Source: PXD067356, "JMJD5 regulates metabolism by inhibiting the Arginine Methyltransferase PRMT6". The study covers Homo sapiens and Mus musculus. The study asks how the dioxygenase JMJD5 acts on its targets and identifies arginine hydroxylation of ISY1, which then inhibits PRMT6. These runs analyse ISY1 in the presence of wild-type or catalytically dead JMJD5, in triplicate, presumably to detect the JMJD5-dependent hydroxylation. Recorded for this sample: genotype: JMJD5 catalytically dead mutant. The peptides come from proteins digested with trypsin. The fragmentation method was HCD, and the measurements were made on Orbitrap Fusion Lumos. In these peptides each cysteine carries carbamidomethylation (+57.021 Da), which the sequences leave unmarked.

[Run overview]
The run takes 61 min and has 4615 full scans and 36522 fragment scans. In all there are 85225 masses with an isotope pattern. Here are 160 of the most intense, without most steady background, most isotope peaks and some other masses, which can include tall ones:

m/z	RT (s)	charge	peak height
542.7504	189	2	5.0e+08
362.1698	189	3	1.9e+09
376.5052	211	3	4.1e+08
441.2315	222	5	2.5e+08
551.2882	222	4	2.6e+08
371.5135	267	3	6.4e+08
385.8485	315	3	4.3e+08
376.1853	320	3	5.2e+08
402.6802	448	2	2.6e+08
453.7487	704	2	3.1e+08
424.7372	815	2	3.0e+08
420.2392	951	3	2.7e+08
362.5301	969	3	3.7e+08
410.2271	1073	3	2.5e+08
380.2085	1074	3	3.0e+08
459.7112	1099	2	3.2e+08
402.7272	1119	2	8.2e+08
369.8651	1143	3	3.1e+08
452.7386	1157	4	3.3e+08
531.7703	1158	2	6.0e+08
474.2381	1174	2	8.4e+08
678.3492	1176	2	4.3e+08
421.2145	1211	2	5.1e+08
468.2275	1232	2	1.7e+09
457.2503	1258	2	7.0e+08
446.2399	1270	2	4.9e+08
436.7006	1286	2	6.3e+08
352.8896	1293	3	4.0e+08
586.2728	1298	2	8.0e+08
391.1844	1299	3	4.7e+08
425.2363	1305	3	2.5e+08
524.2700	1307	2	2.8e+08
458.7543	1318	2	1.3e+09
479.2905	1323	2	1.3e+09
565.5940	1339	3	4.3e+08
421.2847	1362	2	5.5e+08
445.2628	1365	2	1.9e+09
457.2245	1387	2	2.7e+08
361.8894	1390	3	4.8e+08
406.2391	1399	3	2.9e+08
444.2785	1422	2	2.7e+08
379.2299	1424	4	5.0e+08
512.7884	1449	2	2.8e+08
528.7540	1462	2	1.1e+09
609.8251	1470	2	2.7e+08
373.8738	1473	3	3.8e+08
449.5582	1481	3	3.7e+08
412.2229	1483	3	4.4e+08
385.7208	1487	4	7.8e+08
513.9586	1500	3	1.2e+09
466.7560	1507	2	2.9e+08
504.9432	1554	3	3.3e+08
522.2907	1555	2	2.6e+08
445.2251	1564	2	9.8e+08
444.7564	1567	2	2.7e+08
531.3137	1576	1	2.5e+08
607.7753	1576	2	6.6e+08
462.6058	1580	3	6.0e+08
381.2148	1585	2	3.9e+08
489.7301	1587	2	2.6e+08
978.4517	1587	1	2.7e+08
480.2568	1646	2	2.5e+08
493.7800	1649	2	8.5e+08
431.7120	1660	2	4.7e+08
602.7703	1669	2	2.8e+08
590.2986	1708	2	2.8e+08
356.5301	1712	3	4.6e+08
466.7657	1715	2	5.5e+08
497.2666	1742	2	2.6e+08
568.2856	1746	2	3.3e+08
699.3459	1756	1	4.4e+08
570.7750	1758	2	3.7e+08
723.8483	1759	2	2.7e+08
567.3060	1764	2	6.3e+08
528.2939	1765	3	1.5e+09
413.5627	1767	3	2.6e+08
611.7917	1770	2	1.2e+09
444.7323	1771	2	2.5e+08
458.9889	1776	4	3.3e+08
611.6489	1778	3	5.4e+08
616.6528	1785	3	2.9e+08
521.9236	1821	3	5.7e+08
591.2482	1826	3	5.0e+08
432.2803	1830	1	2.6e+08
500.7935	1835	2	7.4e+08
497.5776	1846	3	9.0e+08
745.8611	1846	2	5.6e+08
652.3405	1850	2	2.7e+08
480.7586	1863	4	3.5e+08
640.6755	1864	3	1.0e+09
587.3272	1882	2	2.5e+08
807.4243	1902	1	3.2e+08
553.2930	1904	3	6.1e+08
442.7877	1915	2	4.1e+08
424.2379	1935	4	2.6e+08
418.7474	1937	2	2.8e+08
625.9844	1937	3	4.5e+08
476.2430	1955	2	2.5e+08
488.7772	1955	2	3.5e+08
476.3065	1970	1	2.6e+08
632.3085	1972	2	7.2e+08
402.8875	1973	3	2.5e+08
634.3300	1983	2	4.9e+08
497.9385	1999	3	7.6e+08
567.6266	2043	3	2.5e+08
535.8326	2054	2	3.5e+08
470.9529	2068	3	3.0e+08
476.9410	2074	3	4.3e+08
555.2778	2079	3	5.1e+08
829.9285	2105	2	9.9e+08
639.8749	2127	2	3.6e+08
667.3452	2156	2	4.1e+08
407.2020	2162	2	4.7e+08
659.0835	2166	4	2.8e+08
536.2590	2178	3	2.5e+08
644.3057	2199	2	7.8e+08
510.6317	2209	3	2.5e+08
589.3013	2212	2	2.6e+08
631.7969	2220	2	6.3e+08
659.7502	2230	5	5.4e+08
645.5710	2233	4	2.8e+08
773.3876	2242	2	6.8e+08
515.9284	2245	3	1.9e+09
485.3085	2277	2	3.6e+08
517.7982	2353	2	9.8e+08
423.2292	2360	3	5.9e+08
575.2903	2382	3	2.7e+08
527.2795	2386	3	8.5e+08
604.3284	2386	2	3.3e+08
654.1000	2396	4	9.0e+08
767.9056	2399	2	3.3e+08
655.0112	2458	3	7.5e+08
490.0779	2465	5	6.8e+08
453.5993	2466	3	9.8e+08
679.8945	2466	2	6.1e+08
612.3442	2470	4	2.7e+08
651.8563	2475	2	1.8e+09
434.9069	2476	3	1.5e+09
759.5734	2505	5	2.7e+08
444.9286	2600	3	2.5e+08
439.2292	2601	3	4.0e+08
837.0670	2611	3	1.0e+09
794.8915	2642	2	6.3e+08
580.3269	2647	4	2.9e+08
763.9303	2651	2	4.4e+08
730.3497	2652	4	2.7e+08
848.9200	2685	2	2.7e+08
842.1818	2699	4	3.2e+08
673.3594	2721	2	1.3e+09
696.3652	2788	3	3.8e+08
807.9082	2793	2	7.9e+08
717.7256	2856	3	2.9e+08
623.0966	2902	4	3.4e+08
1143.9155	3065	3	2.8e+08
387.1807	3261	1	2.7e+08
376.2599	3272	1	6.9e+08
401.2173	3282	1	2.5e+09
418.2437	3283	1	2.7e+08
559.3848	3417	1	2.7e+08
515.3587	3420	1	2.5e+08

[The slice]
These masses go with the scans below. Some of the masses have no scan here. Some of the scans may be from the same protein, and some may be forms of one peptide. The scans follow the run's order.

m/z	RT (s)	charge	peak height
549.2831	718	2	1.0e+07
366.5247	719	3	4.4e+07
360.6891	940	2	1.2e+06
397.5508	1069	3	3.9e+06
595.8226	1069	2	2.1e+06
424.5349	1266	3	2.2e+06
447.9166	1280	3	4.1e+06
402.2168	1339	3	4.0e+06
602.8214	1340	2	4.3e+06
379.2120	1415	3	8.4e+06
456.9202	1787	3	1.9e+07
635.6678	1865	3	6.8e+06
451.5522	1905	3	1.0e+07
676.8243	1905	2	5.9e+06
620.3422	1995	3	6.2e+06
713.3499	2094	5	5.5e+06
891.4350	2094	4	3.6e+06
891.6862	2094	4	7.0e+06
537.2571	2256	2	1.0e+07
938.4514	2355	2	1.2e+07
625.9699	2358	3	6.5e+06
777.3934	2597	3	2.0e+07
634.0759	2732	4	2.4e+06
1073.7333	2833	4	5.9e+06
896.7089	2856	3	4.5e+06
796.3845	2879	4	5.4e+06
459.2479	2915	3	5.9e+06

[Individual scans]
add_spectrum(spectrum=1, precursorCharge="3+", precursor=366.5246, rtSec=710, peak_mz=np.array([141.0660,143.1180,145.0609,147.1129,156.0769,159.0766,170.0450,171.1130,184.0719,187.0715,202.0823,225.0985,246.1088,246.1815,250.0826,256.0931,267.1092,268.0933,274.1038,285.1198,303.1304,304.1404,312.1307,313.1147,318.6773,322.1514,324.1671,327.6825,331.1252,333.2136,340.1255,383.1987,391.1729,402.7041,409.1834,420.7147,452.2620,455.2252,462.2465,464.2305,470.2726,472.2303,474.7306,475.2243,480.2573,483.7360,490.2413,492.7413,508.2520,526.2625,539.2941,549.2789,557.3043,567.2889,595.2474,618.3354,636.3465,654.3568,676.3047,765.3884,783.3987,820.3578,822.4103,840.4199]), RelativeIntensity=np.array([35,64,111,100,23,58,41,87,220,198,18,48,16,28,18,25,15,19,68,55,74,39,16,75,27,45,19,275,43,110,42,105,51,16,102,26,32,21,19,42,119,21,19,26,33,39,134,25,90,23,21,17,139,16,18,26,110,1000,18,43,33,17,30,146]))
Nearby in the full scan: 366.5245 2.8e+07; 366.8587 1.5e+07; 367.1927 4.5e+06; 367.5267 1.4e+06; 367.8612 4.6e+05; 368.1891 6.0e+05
Peak labels:
147.1129 y1 +K
246.1815 y2 +V
333.2136 y3 +S
470.2726 y4 +H
557.3043 y5 +S
654.3568 y6 +P
327.6825 y6^2
783.3987 y7 +E
840.4199 y8 +G
420.7147 y8^2
464.2305 y9^2 +S
492.7413 y10^2 +G
171.1130 b2 +LG
452.2620 y4-18
539.2941 y5-18
636.3465 y6-18
318.6773 y6-18^2
765.3884 y7-18
383.1987 y7-18^2
822.4103 y8-18
455.2252 y9-18^2
483.7360 y10-18^2
143.1180 a2
145.0609 GS internal
159.0766 GE-28 internal
184.0719 GSG-18 internal
187.0715 GE internal
202.0823 GSG internal
225.0985 SH internal
256.0931 SGE-18 internal
274.1038 SGE internal
304.1404 PSH-18 internal
312.1307 SHS internal
322.1514 PSH internal
324.1671 HSV internal
331.1252 GSGE internal
409.1834 PSHS internal
508.2520 PSHSV internal
Sequence: LGSGEPSHSVK
Match probability: 99%
Source protein: Arginyl-tRNA--protein transferase 1 (ATE1, O95260)

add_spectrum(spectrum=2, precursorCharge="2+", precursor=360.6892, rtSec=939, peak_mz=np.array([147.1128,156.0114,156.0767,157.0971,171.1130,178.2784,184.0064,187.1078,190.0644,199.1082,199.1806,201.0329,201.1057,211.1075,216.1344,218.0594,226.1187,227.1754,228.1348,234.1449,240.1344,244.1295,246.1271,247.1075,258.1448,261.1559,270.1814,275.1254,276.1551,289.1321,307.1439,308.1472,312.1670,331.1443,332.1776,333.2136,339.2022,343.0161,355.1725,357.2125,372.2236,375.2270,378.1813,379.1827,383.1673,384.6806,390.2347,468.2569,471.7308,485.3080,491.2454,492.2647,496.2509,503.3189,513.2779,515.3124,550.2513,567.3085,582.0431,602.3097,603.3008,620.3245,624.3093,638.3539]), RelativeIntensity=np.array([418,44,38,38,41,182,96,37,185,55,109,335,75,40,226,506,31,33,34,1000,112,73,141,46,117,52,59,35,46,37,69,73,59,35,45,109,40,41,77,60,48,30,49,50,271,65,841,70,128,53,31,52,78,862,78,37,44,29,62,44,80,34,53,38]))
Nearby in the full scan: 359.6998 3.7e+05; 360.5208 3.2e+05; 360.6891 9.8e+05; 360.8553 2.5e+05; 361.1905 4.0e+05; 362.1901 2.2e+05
Peak labels:
147.1128 y1 +K
234.1449 y2 +S
333.2136 y3 +V
390.2347 y4 +G
503.3189 y5 +L
332.1776 y6^2 +C
218.0594 b2 +GC
331.1443 b3 +L
216.1344 y2-18
372.2236 y4-18
187.1078 y4-17^2
485.3080 y5-18
190.0644 a2
157.0971 GV internal
171.1130 LG internal
226.1187 GVS-18 internal
244.1295 GVS internal
270.1814 LGV internal
357.2125 LGVS internal
Sequence: GCLGVSK
Match probability: 99%
Source protein: SPARC-related modular calcium-binding protein 1 (SMOC1, Q9H4F8)

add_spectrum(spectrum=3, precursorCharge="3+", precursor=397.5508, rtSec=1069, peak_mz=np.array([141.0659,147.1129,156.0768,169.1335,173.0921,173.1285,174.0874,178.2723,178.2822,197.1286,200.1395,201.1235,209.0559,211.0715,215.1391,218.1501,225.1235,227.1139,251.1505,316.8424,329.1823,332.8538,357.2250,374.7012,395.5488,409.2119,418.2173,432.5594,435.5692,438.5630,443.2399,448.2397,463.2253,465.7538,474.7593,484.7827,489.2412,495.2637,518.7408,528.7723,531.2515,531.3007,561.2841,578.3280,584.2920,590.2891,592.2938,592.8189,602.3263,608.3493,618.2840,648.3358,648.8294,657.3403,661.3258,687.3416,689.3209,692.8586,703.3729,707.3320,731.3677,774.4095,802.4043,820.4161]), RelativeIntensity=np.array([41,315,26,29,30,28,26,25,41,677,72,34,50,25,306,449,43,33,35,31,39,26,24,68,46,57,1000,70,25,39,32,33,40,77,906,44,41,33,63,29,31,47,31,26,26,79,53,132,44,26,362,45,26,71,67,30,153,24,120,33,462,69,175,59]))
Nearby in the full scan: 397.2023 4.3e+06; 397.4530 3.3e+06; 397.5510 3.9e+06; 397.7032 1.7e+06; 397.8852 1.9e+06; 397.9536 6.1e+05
Peak labels:
147.1129 y1 +K
218.1501 y2 +A
448.2397 y4 +TE
592.2938 y6 +GS
374.7012 y7^2 +R
418.2173 y8^2 +S
474.7593 y9^2 +L
316.8424 y9^3
531.3007 y10^2 +I
200.1395 y2-18
201.1235 y2-17
329.1823 y3-18
731.3677 y7-17
409.2119 y8-18^2
465.7538 y9-18^2
225.1235 b2-18
215.1391 a2
357.2250 LSR internal
Sequence: EILSRGSTEAK
Match probability: 99%
Source protein: Kinetochore-associated protein DSN1 homolog (DSN1, Q9H410)

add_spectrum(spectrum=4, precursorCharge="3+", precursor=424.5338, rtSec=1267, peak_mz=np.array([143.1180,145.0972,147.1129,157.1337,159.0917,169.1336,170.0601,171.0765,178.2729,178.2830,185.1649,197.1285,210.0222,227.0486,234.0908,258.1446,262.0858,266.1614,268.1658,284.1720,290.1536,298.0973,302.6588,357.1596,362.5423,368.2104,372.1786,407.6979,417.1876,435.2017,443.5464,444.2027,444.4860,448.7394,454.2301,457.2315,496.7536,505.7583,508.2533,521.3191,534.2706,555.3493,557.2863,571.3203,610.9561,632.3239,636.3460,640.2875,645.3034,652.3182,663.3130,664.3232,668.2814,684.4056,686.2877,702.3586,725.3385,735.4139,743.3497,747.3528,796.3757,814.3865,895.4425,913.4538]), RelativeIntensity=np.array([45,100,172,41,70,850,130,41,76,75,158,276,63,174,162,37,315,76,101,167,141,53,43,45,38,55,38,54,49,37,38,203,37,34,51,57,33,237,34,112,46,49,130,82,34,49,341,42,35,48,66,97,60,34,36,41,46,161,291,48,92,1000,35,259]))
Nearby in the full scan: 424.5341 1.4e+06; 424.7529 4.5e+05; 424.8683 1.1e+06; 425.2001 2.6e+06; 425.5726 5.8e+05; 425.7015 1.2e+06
Peak labels:
147.1129 y1 +K
284.1720 y2 +H
444.2027 y3 +C
557.2863 y4 +I
743.3497 y6 +GE
372.1786 y6^2
814.3865 y7 +A
407.6979 y7^2
913.4538 y8 +V
457.2315 y8^2
505.7583 y9^2 +P
262.0858 b2 +TC
266.1614 y2-18
725.3385 y6-18
796.3757 y7-18
895.4425 y8-18
496.7536 y9-18^2
234.0908 a2
169.1336 PV-28 internal
197.1285 PV internal
268.1658 PVA internal
298.0973 CH internal
357.1596 CPV internal
454.2301 PVAGE internal
Sequence: TCPVAGEICHK
Match probability: 99%
Source protein: Small G protein signaling modulator 2 (SGSM2, O43147)

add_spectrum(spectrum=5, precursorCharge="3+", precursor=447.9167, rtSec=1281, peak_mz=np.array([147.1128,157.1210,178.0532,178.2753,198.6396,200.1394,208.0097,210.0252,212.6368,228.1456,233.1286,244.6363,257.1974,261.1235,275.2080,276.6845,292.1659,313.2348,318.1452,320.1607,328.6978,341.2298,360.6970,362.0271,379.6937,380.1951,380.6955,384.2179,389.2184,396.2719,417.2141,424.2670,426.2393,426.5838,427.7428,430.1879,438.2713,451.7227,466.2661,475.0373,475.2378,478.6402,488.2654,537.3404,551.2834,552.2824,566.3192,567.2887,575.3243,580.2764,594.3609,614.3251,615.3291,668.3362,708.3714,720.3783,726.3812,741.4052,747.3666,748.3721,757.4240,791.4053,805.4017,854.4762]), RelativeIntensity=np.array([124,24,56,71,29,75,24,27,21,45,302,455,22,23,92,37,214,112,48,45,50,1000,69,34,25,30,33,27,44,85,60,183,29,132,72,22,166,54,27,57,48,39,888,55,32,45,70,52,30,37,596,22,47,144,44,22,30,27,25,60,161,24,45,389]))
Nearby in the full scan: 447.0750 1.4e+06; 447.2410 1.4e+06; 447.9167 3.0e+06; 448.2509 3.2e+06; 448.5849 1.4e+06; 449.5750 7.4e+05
Peak labels:
147.1128 y1 +K
275.2080 y2 +K
438.2713 y3 +Y
537.3404 y4 +V
594.3609 y5 +G
757.4240 y6 +Y
854.4762 y7 +P
427.7428 y7^2
228.1456 b2 +RA
341.2298 b3 +I
488.2654 b4 +M(ox)
244.6363 b4^2
805.4017 b7 +PYG
257.1974 y2-18
424.2670 b4-64
741.4052 b7-64
313.2348 a3
426.5838 precursor-64^3
233.1286 PY-28 internal
261.1235 PY internal
292.1659 YK internal
318.1452 PYG internal
320.1607 YGV internal
417.2141 PYGV internal
580.2764 PYGVY internal
708.3714 PYGVYK internal
Sequence: RAIM(ox)PYGVYKK
Match probability: 99%
Source protein: Arginyl-tRNA--protein transferase 1 (ATE1, O95260)

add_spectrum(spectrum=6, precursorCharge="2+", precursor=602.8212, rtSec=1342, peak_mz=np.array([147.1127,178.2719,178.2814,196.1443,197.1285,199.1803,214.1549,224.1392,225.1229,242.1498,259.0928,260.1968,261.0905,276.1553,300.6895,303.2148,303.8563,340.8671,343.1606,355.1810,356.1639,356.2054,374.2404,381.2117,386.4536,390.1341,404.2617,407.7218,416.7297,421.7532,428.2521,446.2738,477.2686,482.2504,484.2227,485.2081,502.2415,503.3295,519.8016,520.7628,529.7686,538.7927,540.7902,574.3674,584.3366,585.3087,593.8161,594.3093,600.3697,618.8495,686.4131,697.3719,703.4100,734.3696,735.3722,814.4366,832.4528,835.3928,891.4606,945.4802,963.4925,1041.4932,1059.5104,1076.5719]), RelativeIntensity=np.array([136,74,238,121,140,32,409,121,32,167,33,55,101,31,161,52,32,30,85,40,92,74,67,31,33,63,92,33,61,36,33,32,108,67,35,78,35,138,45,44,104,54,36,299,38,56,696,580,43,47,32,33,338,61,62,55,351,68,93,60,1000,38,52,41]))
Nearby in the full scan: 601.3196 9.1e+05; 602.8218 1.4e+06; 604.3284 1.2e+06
Peak labels:
147.1127 y1 +K
303.2148 y2 +R
404.2617 y3 +T
503.3295 y4 +V
574.3674 y5 +A
703.4100 y6 +E
832.4528 y7 +E
416.7297 y7^2
963.4925 y8 +M
482.2504 y8^2
1076.5719 y9 +I
538.7927 y9^2
242.1498 b2 +QI
529.7686 b9^2
814.4366 y7-18
407.7218 y7-18^2
945.4802 y8-18
224.1392 b2-18
225.1229 b2-17
355.1810 b3-18
356.1639 b3-17
484.2227 b4-18
485.2081 b4-17
520.7628 b9-18^2
214.1549 a2
593.8161 precursor-18^2
594.3093 precursor-17^2
259.0928 EE internal
261.0905 ME internal
390.1341 MEE internal
Sequence: QIMEEAVTRK
Match probability: 99%
Source protein: Small G protein signaling modulator 2 (SGSM2, O43147) (or a close relative)

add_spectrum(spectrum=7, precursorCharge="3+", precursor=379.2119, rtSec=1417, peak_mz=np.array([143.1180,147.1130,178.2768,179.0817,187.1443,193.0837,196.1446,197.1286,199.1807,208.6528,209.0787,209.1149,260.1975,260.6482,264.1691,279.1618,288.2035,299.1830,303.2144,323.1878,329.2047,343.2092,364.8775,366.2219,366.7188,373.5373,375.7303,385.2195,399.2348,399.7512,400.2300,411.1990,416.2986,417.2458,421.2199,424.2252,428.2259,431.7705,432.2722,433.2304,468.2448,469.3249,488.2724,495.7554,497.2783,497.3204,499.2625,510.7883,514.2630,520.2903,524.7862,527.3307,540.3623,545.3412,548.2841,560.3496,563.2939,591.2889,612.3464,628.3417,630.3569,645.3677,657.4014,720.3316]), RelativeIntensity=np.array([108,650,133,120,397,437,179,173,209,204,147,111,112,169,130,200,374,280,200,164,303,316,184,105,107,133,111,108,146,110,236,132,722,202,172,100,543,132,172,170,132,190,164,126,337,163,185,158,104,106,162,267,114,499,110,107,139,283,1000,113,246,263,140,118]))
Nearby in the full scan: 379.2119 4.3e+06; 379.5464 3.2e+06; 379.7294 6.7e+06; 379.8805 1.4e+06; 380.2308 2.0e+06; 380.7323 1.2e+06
Peak labels:
147.1130 y1 +K
303.2144 y2 +R
416.2986 y3 +L
208.6528 y3^2
545.3412 y4 +E
497.2783 y7^2 +REY
299.1830 b2 +(carb)-VR
428.2259 b3 +E
591.2889 b4 +Y
720.3316 b5 +E
527.3307 y4-18
264.1691 y4-18^2
488.2724 y7-18^2
411.1990 b3-17
400.2300 a3
563.2939 a4
373.5373 precursor-17^3
399.2348 ELR internal
Sequence: (carb)-VREYELRK
Match probability: 85%
Other contenders: something else - 15%
Source protein: Large ribosomal subunit protein uL5 (RPL11, P62913)

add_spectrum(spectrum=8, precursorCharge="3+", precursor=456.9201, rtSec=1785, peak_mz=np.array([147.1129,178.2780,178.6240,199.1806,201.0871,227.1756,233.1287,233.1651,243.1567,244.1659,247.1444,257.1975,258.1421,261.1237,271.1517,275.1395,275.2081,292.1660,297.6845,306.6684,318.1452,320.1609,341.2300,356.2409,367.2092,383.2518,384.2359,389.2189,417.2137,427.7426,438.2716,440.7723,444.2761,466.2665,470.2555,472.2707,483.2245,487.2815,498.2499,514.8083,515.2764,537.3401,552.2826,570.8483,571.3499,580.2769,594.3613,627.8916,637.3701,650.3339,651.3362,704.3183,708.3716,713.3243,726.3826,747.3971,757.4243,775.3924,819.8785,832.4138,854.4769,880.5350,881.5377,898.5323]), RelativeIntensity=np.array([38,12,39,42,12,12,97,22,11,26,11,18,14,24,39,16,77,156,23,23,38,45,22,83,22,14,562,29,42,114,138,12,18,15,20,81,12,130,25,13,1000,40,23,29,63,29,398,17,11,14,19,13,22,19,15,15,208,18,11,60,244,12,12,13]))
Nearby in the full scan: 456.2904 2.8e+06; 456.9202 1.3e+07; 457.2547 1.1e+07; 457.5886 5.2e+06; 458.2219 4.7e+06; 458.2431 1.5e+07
Compared with scan 5, the neutral mass is about 27.01 Da heavier. The peaks in common include that scan's y1, y2, y3, y4, y5, y6, y7 and y7^2. Shifted by that mass, divided by the ion's charge: scan 5's b4 to 515.2764, b4^2 to 258.1421, b7 to 832.4138.
Peak labels:
147.1129 y1 +K
275.2081 y2 +K
438.2716 y3 +Y
537.3401 y4 +V
594.3613 y5 +G
297.6845 y5^2
757.4243 y6 +Y
854.4769 y7 +P
427.7426 y7^2
271.1517 b2 +(carb)-RA
384.2359 b3 +I
515.2764 b4 +M
258.1421 b4^2
306.6684 b5^2 +P
775.3924 b6 +Y
832.4138 b7 +G
257.1975 y2-18
367.2092 b3-17
498.2499 b4-17
243.1567 a2
356.2409 a3
487.2815 a4
747.3971 a6
233.1287 PY-28 internal
261.1237 PY internal
292.1660 YK internal
318.1452 PYG internal
320.1609 YGV internal
417.2137 PYGV internal
483.2245 YGVY internal
580.2769 PYGVY internal
708.3716 PYGVYK internal
Sequence: (carb)-RAIMPYGVYKK
Match probability: 85%
Other contenders: something else - 15%
Source protein: Arginyl-tRNA--protein transferase 1 (ATE1, O95260)

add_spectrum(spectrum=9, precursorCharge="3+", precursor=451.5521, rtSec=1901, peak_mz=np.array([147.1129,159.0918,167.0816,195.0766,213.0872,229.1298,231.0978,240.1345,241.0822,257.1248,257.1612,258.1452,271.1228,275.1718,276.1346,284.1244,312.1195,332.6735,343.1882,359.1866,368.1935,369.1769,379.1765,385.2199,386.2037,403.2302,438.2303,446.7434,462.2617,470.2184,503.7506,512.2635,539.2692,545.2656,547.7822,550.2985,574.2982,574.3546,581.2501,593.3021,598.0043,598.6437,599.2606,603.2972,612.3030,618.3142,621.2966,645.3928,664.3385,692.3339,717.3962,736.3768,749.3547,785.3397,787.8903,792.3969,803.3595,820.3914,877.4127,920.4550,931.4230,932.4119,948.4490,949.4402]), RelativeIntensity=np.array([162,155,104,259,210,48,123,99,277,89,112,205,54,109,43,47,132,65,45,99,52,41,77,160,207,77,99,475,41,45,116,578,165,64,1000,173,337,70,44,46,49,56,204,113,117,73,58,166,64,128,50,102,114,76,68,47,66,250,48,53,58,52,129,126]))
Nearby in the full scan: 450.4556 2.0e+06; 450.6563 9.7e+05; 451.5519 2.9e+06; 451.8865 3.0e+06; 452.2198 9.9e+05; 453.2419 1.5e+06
Peak labels:
147.1129 y1 +K
275.1718 y2 +Q
403.2302 y3 +Q
550.2985 y4 +F
736.3768 y5 +W
446.7434 y6^2 +R
512.2635 y7^2 +M
547.7822 y8^2 +A
612.3030 y9^2 +E
257.1612 y2-18
258.1452 y2-17
385.2199 y3-18
386.2037 y3-17
438.2303 y6-17^2
503.7506 y7-17^2
539.2692 y8-17^2
603.2972 y9-18^2
241.0822 b2-18
312.1195 b3-18
599.2606 b5-18
785.3397 b6-18
932.4119 b7-18
231.0978 a2
229.1298 QQ-28 internal
257.1248 QQ internal
276.1346 FQ internal
343.1882 RW internal
359.1866 AMR internal
545.2656 AMRW internal
618.3142 RWFQ internal
621.2966 MRWF internal
159.0918 imm(W)
Sequence: EEAMRWFQQK
Match probability: 99%
Source protein: Large ribosomal subunit protein uL5 (RPL11, P62913)

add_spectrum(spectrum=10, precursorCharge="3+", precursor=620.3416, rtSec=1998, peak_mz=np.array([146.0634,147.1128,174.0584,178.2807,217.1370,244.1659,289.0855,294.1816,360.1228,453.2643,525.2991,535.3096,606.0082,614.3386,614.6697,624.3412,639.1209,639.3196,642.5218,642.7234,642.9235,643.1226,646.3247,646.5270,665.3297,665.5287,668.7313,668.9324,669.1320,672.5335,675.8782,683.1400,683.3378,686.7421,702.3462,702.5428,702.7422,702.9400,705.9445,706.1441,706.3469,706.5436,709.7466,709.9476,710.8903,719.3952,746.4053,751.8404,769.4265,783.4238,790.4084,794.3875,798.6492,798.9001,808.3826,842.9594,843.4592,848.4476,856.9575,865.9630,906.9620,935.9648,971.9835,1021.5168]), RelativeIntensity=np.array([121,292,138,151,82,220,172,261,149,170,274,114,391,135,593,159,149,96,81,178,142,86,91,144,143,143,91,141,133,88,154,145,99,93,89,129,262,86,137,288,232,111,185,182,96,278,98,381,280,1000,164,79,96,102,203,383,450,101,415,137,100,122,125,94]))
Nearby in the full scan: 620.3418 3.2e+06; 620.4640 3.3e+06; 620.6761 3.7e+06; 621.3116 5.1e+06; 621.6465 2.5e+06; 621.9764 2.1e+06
Peak labels: no ion series assigned
Sequence: no peptide assigned

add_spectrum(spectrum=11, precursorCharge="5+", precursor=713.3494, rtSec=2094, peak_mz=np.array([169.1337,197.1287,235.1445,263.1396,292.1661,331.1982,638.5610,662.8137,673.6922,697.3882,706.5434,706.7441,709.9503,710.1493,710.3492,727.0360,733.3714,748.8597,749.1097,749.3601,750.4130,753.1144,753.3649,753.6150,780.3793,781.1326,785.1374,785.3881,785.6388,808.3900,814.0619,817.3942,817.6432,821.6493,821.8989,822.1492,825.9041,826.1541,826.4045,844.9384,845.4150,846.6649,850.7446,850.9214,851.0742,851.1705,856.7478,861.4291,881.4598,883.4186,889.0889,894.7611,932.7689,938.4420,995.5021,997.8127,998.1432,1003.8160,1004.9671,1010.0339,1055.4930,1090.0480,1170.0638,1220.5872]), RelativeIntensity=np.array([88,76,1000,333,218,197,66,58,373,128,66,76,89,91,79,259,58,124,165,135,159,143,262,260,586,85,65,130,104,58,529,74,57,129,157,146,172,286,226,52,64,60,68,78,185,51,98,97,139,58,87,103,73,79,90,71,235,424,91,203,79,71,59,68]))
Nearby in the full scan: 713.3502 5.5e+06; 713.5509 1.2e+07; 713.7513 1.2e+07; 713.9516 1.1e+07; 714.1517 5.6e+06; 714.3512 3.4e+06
Peak labels:
331.1982 y3 +PSK
1010.0339 y16^2
673.6922 y16^3
1090.0480 y17^2 +C
727.0360 y17^3
1170.0638 y18^2 +C
780.3793 y18^3
1220.5872 y19^2 +T
814.0619 y19^3
856.7478 y20^3 +Q
894.7611 y21^3 +N
938.4420 y22^3 +M
1003.8160 y24^3 +PV
263.1396 b2 +YV
750.4130 b6
881.4598 b7 +M
995.5021 b8 +N
235.1445 a2
709.9503 precursor-17^5
169.1337 PV-28 internal
197.1287 PV internal
292.1661 YK internal
710.1493 precursor-17^5 13C
710.3492 precursor-17^5 13C2
Sequence: YVYKPVMNQTCCPQYTIRCRPLQFQPSK
Match probability: 90%
Source protein: Arginyl-tRNA--protein transferase 1 (ATE1, O95260)

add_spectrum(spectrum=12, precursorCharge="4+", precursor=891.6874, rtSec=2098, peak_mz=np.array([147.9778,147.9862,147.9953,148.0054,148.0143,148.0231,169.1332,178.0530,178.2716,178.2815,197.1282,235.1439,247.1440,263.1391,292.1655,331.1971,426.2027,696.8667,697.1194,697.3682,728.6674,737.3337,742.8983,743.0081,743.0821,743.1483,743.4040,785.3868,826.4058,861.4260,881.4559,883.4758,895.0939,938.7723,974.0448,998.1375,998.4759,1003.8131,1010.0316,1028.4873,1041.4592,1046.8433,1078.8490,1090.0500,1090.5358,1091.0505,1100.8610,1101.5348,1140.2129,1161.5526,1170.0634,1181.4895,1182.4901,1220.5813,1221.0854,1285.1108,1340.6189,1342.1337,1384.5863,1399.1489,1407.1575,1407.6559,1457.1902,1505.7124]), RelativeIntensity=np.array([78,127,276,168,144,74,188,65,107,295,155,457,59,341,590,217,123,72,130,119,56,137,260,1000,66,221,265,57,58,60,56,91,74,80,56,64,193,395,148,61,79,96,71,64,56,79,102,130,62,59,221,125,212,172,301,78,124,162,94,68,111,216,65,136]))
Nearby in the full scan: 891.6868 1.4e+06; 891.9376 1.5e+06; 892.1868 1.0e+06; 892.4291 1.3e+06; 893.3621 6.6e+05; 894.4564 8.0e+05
Peak labels:
331.1971 y3 +PSK
1010.0316 y16^2
1090.0500 y17^2 +C
1170.0634 y18^2 +C
1220.5813 y19^2 +T
1407.1575 y22^2 +MNQ
1003.8131 y24^3 +PV
1100.8610 y26^3 +YK
263.1391 b2 +YV
426.2027 b3 +Y
881.4559 b7
1161.5526 y18-17^2
235.1439 a2
1221.0854 y19^2 13C
1407.6559 y22^2 13C
Sequence: YVYKPVMNQTCCPQYTIRCRPLQFQPSK picked at isotope +1
Match probability: 50%
Other contenders: YVYKPVMNQ(deam)TCCPQYTIRCRPLQFQPSK - 25%; YVYKPVMN(deam)QTCCPQYTIRCRPLQFQPSK - 10%
Deamidation and a 13C precursor both add about 1 Da.
Source protein: Arginyl-tRNA--protein transferase 1 (ATE1, O95260)

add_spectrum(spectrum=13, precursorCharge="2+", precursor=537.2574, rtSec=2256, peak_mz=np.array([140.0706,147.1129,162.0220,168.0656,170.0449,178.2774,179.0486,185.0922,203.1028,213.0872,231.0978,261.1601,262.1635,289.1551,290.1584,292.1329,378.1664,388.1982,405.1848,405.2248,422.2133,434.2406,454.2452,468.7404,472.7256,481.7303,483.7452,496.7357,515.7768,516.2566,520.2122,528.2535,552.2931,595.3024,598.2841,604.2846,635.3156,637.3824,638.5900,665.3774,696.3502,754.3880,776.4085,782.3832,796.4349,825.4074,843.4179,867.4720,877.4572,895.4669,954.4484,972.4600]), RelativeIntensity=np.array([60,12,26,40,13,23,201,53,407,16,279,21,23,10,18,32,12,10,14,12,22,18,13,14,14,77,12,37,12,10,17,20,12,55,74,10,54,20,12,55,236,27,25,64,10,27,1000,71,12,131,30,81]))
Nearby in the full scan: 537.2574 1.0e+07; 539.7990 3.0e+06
Peak labels:
179.0486 y1 +C
292.1329 y2 +L
595.3024 y4 +RF
696.3502 y5 +T
843.4179 y6 +F
422.2133 y6^2
972.4600 y7 +E
231.0978 b2 +TE
378.1664 b3 +F
635.3156 b5 +TR
782.3832 b6 +F
895.4669 b7 +L
825.4074 y6-18
954.4484 y7-18
213.0872 b2-18
877.4572 b7-18
203.1028 a2
754.3880 a6
867.4720 a7
528.2535 precursor-18^2
261.1601 FL internal
405.2248 FTR internal
552.2931 FTRF internal
Sequence: TEFTRFLC
Match probability: 99%
Source protein: a variant or close relative of Arginyl-tRNA--protein transferase 1 (ATE1, O95260)

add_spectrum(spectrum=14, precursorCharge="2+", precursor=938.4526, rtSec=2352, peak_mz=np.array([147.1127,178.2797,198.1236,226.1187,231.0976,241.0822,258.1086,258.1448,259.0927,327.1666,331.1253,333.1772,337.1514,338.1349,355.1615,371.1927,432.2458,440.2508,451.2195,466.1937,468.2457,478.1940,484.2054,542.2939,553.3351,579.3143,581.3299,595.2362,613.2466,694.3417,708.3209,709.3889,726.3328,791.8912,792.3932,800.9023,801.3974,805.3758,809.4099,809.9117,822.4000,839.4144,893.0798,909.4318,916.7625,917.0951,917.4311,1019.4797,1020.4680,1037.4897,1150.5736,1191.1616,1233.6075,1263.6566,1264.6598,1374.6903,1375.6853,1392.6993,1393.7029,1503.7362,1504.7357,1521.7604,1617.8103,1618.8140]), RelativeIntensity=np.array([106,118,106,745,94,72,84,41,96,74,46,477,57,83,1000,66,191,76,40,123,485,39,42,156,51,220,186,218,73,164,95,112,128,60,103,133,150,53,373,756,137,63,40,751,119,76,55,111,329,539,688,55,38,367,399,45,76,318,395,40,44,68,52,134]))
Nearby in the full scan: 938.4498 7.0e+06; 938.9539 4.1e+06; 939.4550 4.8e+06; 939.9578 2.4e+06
Peak labels:
147.1127 y1 +K
333.1772 y3 +GE
432.2458 y4 +V
579.3143 y5 +F
694.3417 y6 +D
822.4000 y7 +Q
909.4318 y8 +S
1037.4897 y9 +Q
1150.5736 y10 +L
1263.6566 y11 +L
1392.6993 y12 +E
1617.8103 y14 +PQ
809.4099 y14^2
259.0927 b2 +EE
484.2054 b4 +PQ
613.2466 b5 +E
726.3328 b6 +L
839.4144 b7 +L
258.1448 y2-18
805.3758 y7-17
1019.4797 y9-18
1020.4680 y9-17
1374.6903 y12-18
1375.6853 y12-17
1503.7362 y13-17
800.9023 y14-17^2
241.0822 b2-18
338.1349 b3-18
466.1937 b4-18
595.2362 b5-18
708.3209 b6-18
231.0976 a2
198.1236 PQ-28 internal
226.1187 PQ internal
258.1086 QE internal
331.1253 SQD internal
337.1514 EPQ-18 internal
355.1615 EPQ internal
371.1927 QEL internal
468.2457 PQEL internal
478.1940 SQDF internal
581.3299 PQELL internal
709.3889 PQELLQ internal
801.3974 y14-17^2 13C
1264.6598 y11 13C
1393.7029 y12 13C
1504.7357 y13-17 13C
Sequence: EEPQELLQSQDFVGEK
Match probability: 99%
Source protein: Arginyl-tRNA--protein transferase 1 (ATE1, O95260)

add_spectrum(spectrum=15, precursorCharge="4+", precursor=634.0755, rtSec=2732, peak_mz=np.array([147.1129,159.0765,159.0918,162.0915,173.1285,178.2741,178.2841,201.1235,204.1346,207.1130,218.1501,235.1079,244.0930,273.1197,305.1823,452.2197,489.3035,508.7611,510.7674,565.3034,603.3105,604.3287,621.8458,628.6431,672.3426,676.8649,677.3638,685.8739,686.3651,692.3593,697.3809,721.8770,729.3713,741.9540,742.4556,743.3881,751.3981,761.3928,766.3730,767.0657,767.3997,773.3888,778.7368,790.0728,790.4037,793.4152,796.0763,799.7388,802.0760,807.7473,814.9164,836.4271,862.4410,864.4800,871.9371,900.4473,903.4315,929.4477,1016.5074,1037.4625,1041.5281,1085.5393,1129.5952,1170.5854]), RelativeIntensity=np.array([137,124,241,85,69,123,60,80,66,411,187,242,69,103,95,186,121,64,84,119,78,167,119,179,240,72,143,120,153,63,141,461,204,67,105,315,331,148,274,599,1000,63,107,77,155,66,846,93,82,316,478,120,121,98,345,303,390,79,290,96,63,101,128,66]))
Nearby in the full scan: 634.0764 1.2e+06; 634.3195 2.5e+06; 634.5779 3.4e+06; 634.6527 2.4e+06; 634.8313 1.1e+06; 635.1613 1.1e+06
Peak labels:
147.1129 y1 +K
218.1501 y2 +A
603.3105 y5 +QQE
766.3730 y6 +Y
903.4315 y7 +H
452.2197 y7^2
1016.5074 y8 +L
508.7611 y8^2
1129.5952 y9 +L
565.3034 y9^2
621.8458 y10^2 +L
685.8739 y11^2 +Q
743.3881 y12^2 +D
836.4271 y13^2 +W
729.3713 y17^3
767.0657 y18^3 +L
796.0763 y19^3 +S
235.1079 b2 +FS
761.3928 b6
862.4410 b7 +T
201.1235 y2-17
676.8649 y11-18^2
677.3638 y11-17^2
1085.5393 b17-17^2
207.1130 a2
244.0930 DQ internal
159.0918 imm(W)
767.3997 y18^3 13C
Sequence: FSLERQTWDQLLLHYQQEAK
Match probability: 99%
Source protein: Kinetochore-associated protein DSN1 homolog (DSN1, Q9H410)

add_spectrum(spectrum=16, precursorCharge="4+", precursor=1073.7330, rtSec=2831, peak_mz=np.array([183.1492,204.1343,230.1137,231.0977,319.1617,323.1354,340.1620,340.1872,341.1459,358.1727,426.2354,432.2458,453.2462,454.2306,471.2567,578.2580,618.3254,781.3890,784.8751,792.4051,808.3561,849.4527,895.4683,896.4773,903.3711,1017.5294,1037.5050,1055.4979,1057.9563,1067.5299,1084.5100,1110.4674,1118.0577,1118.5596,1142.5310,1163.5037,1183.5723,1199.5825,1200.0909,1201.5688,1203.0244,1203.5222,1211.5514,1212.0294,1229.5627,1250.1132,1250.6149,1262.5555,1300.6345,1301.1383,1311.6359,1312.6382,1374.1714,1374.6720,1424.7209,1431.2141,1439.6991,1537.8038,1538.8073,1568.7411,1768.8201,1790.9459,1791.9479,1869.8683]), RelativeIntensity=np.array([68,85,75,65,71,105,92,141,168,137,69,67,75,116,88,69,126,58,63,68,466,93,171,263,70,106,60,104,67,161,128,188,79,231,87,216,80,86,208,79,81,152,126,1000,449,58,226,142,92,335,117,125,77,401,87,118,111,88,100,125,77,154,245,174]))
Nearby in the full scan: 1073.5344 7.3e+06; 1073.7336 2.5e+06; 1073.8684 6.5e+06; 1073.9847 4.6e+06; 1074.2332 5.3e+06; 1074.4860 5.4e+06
Peak labels:
204.1343 y2 +GK
319.1617 y3 +D
432.2458 y4 +L
618.3254 y5 +W
781.3890 y6 +Y
1037.5050 y8 +QQ
1057.9563 y18^2
1163.5037 y20^2 +PN
1212.0294 y21^2 +P
808.3561 y21^3
1262.5555 y22^2 +T
231.0977 b2 +TE
895.4683 b7
1055.4979 b8 +C
1142.5310 b9 +S
1229.5627 b10 +S
1439.6991 b12 +PL
1568.7411 b13 +E
784.8751 b13^2
1768.8201 b15 +AE
1869.8683 b16 +T
1203.0244 y21-18^2
1203.5222 y21-17^2
1211.5514 b10-18
1201.5688 a10
340.1872 PLE internal
578.2580 YWLD internal
Sequence: TEFTRFLCSSPLEAETPPNGPDCGYGSFHQQYWLDGK
Match probability: 90%
Source protein: a variant or close relative of Arginyl-tRNA--protein transferase 1 (ATE1, O95260)

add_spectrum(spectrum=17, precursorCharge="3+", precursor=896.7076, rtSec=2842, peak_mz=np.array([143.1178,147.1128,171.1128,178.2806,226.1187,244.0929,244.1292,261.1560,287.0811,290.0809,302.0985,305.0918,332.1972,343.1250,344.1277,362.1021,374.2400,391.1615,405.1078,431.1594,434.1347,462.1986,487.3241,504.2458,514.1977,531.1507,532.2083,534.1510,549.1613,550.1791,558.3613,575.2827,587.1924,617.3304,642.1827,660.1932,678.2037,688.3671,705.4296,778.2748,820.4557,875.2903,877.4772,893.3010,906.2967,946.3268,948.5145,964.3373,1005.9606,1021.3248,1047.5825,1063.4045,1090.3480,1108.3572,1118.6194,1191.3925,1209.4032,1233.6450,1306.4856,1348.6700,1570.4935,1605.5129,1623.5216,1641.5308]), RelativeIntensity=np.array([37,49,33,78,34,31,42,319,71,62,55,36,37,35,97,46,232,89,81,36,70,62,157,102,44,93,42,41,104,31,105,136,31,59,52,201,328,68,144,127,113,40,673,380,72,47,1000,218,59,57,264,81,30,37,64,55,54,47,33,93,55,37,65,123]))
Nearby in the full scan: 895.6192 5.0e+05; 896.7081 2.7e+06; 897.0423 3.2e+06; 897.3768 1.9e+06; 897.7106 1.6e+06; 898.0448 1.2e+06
Peak labels:
147.1128 y1 +K
261.1560 y2 +N
374.2400 y3 +I
487.3241 y4 +L
558.3613 y5 +A
705.4296 y6 +F
820.4557 y7 +D
877.4772 y8 +G
948.5145 y9 +A
1047.5825 y10 +V
1118.6194 y11 +A
1233.6450 y12 +D
617.3304 y12^2
1348.6700 y13 +D
1005.9606 y19^2
305.0918 b3 +GSC
434.1347 b4 +E
549.1613 b5 +D
678.2037 b6 +E
906.2967 b8 +PM
1021.3248 b9 +D
1108.3572 b10 +S
1209.4032 b11 +T
1570.4935 b14 +MDD
1641.5308 b15 +A
244.1292 y2-17
287.0811 b3-18
531.1507 b5-18
660.1932 b6-18
1090.3480 b10-18
1191.3925 b11-18
1623.5216 b15-18
143.1178 AV-28 internal
171.1128 AV internal
244.0929 AGD internal
290.0809 CE internal
302.0985 DDA internal
332.1972 FAL internal
344.1277 PMD internal
362.1021 MDD internal
391.1615 AGDF internal
405.1078 CED internal
431.1594 PMDS internal
532.2083 PMDST internal
534.1510 CEDE internal
Sequence: GSCEDEPMDSTMDDAVAGDFALINK
Match probability: 99%
Source protein: Arginyl-tRNA--protein transferase 1 (ATE1, O95260)

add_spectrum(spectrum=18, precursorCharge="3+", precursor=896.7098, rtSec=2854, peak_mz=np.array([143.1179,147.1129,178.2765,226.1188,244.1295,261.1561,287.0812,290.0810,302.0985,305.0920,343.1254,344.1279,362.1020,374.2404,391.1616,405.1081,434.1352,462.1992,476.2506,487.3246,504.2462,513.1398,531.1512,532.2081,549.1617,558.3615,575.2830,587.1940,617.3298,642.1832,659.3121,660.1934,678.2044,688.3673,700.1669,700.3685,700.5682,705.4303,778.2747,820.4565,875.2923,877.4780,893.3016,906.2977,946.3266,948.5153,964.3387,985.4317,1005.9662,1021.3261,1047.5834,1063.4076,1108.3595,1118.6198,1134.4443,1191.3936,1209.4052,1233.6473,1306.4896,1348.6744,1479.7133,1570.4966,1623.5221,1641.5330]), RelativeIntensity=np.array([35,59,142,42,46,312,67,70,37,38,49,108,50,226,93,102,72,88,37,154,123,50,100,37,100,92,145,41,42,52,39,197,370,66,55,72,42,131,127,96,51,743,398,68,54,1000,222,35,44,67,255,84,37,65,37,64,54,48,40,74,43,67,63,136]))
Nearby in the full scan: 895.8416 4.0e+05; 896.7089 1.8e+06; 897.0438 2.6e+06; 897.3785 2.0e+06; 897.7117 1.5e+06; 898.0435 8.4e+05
The same precursor as scan 17 and at about the same time. Recurring here: scan 17's y8, y9, y10, y11, y12, y12^2, y13 and y19^2.
Peak labels:
147.1129 y1 +K
261.1561 y2 +N
374.2404 y3 +I
487.3246 y4 +L
558.3615 y5 +A
705.4303 y6 +F
820.4565 y7 +D
877.4780 y8 +G
948.5153 y9 +A
1047.5834 y10 +V
1118.6198 y11 +A
1233.6473 y12 +D
617.3298 y12^2
1348.6744 y13 +D
1479.7133 y14 +M
1005.9662 y19^2
305.0920 b3 +GSC
434.1352 b4 +E
549.1617 b5 +D
678.2044 b6 +E
906.2977 b8 +PM
1021.3261 b9 +D
1108.3595 b10 +S
1209.4052 b11 +T
1570.4966 b14 +MDD
1641.5330 b15 +A
244.1295 y2-17
287.0812 b3-18
531.1512 b5-18
660.1934 b6-18
1191.3936 b11-18
1623.5221 b15-18
290.0810 CE internal
302.0985 DDA internal
344.1279 PMD internal
362.1020 MDD internal
391.1616 AGDF internal
405.1081 CED internal
532.2081 PMDST internal
Sequence: GSCEDEPMDSTMDDAVAGDFALINK
Match probability: 99%
Source protein: Arginyl-tRNA--protein transferase 1 (ATE1, O95260)

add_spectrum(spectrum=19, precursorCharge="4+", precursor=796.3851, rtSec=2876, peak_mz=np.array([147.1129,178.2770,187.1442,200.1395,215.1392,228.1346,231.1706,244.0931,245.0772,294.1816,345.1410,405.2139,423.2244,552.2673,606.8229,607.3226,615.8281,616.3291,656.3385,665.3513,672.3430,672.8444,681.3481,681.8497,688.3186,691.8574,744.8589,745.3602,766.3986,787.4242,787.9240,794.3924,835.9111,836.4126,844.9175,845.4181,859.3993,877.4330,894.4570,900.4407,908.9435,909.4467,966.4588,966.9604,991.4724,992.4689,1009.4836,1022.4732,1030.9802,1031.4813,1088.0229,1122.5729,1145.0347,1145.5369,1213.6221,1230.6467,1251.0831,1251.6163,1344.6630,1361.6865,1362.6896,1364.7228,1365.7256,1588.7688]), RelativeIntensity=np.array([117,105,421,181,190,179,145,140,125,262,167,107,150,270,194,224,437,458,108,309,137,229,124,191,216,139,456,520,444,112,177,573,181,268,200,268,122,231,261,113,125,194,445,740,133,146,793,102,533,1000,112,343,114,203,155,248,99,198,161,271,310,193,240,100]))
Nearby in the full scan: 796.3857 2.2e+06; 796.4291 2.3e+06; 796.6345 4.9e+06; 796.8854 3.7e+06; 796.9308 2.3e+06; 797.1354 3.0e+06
Peak labels:
147.1129 y1 +K
294.1816 y2 +F
423.2244 y3 +E
552.2673 y4 +E
665.3513 y5 +L
766.3986 y6 +T
894.4570 y7 +Q
1009.4836 y8 +D
1122.5729 y9 +L
1251.6163 y10 +E
215.1392 b2 +TI
688.3186 b11^2
744.8589 b12^2 +L
794.3924 b13^2 +V
844.9175 b14^2 +T
908.9435 b15^2 +Q
966.4588 b16^2 +D
1030.9802 b17^2 +E
1145.0347 b19^2 +LD
405.2139 y3-18
877.4330 y7-17
991.4724 y8-18
835.9111 b14-18^2
900.4407 b15-17^2
1022.4732 b17-17^2
1251.0831 b21-17^2
187.1442 a2
244.0931 QD internal
245.0772 DE internal
345.1410 TQD internal
745.3602 b12^2 13C
836.4126 b14-18^2 13C
845.4181 b14^2 13C
909.4467 b15^2 13C
966.9604 b16^2 13C
992.4689 y8-18 13C
1031.4813 b17^2 13C
1145.5369 b19^2 13C
Sequence: TIMQLCHDRGYLVTQDELDQTLEEFK
Match probability: 99%
Source protein: DNA-directed RNA polymerases I, II, and III subunit RPABC1 (POLR2E, P19388)

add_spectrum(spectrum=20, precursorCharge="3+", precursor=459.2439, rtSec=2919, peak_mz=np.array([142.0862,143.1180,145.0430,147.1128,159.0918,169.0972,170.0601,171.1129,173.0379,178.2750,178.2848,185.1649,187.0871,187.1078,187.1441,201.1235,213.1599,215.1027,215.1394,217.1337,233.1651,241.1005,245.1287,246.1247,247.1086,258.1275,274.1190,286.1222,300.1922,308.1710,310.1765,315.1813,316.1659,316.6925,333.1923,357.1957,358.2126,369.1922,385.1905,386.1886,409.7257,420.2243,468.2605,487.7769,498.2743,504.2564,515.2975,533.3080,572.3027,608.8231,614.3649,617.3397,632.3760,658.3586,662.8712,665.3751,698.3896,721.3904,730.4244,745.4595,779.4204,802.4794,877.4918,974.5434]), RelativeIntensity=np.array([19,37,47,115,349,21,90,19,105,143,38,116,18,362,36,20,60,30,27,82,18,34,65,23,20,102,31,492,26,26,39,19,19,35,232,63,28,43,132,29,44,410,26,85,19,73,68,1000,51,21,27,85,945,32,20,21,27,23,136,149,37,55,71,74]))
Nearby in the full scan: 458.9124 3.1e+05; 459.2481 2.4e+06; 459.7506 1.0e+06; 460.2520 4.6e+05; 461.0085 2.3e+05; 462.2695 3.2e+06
Peak labels:
147.1128 y1 +K
310.1765 y2 +Y
504.2564 y4 +GH
617.3397 y5 +L
730.4244 y6 +L
877.4918 y7 +F
974.5434 y8 +P
487.7769 y8^2
215.1027 b2 +DV
572.3027 y9-17^2
187.1078 a2
308.1710 LGH internal
358.2126 PFL internal
665.3751 PFLLGH internal
159.0918 imm(W)
Sequence: DVWPFLLGHYK picked at isotope +1
Match probability: 90%
Source protein: Small G protein signaling modulator 2 (SGSM2, O43147)

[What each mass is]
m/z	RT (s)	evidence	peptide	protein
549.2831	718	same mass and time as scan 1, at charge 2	LGSGEPSHSVK	ATE1
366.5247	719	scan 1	LGSGEPSHSVK	ATE1
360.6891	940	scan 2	GCLGVSK	SMOC1
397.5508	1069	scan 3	EILSRGSTEAK	DSN1
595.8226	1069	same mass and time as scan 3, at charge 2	EILSRGSTEAK	DSN1
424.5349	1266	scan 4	TCPVAGEICHK	SGSM2
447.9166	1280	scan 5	RAIM(ox)PYGVYKK	ATE1
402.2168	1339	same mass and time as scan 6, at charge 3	QIMEEAVTRK	SGSM2 (or a close relative)
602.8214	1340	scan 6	QIMEEAVTRK	SGSM2 (or a close relative)
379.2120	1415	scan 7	(carb)-VREYELRK	RPL11
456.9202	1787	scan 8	(carb)-RAIMPYGVYKK	ATE1
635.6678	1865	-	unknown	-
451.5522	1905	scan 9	EEAMRWFQQK	RPL11
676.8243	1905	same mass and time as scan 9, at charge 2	EEAMRWFQQK	RPL11
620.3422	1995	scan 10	unknown	-
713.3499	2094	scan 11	YVYKPVMNQTCCPQYTIRCRPLQFQPSK	ATE1
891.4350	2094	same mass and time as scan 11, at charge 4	YVYKPVMNQTCCPQYTIRCRPLQFQPSK	ATE1
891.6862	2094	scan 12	YVYKPVMNQTCCPQYTIRCRPLQFQPSK picked at isotope +1 (uncertain)	ATE1
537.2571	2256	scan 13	TEFTRFLC	a variant or close relative of ATE1
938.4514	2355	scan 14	EEPQELLQSQDFVGEK	ATE1
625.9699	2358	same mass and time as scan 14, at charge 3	EEPQELLQSQDFVGEK	ATE1
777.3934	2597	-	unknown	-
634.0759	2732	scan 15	FSLERQTWDQLLLHYQQEAK	DSN1
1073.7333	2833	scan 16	TEFTRFLCSSPLEAETPPNGPDCGYGSFHQQYWLDGK	a variant or close relative of ATE1
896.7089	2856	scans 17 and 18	GSCEDEPMDSTMDDAVAGDFALINK	ATE1
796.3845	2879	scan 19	TIMQLCHDRGYLVTQDELDQTLEEFK	POLR2E
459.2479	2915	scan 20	DVWPFLLGHYK picked at isotope +1	SGSM2

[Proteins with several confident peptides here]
- Scans 1, 5, 8, 11, 12, 13, 14, 16, 17 and 18: 7 peptides of Arginyl-tRNA--protein transferase 1 (ATE1, O95260) or of its close relatives.
- Scans 3 and 15: 2 peptides of Kinetochore-associated protein DSN1 homolog (DSN1, Q9H410). These scans cover residues 218-248 of its 356 residues.
- Scans 4, 6 and 20: 3 peptides of Small G protein signaling modulator 2 (SGSM2, O43147). These scans cover residues 22-31, 78-88 and 574-584 of its 1006 residues. 1 of the peptides could also come from a close relative.
- Scans 7 and 9: 2 peptides of Large ribosomal subunit protein uL5 (RPL11, P62913). These scans cover residues 89-96 and 160-169 of its 178 residues.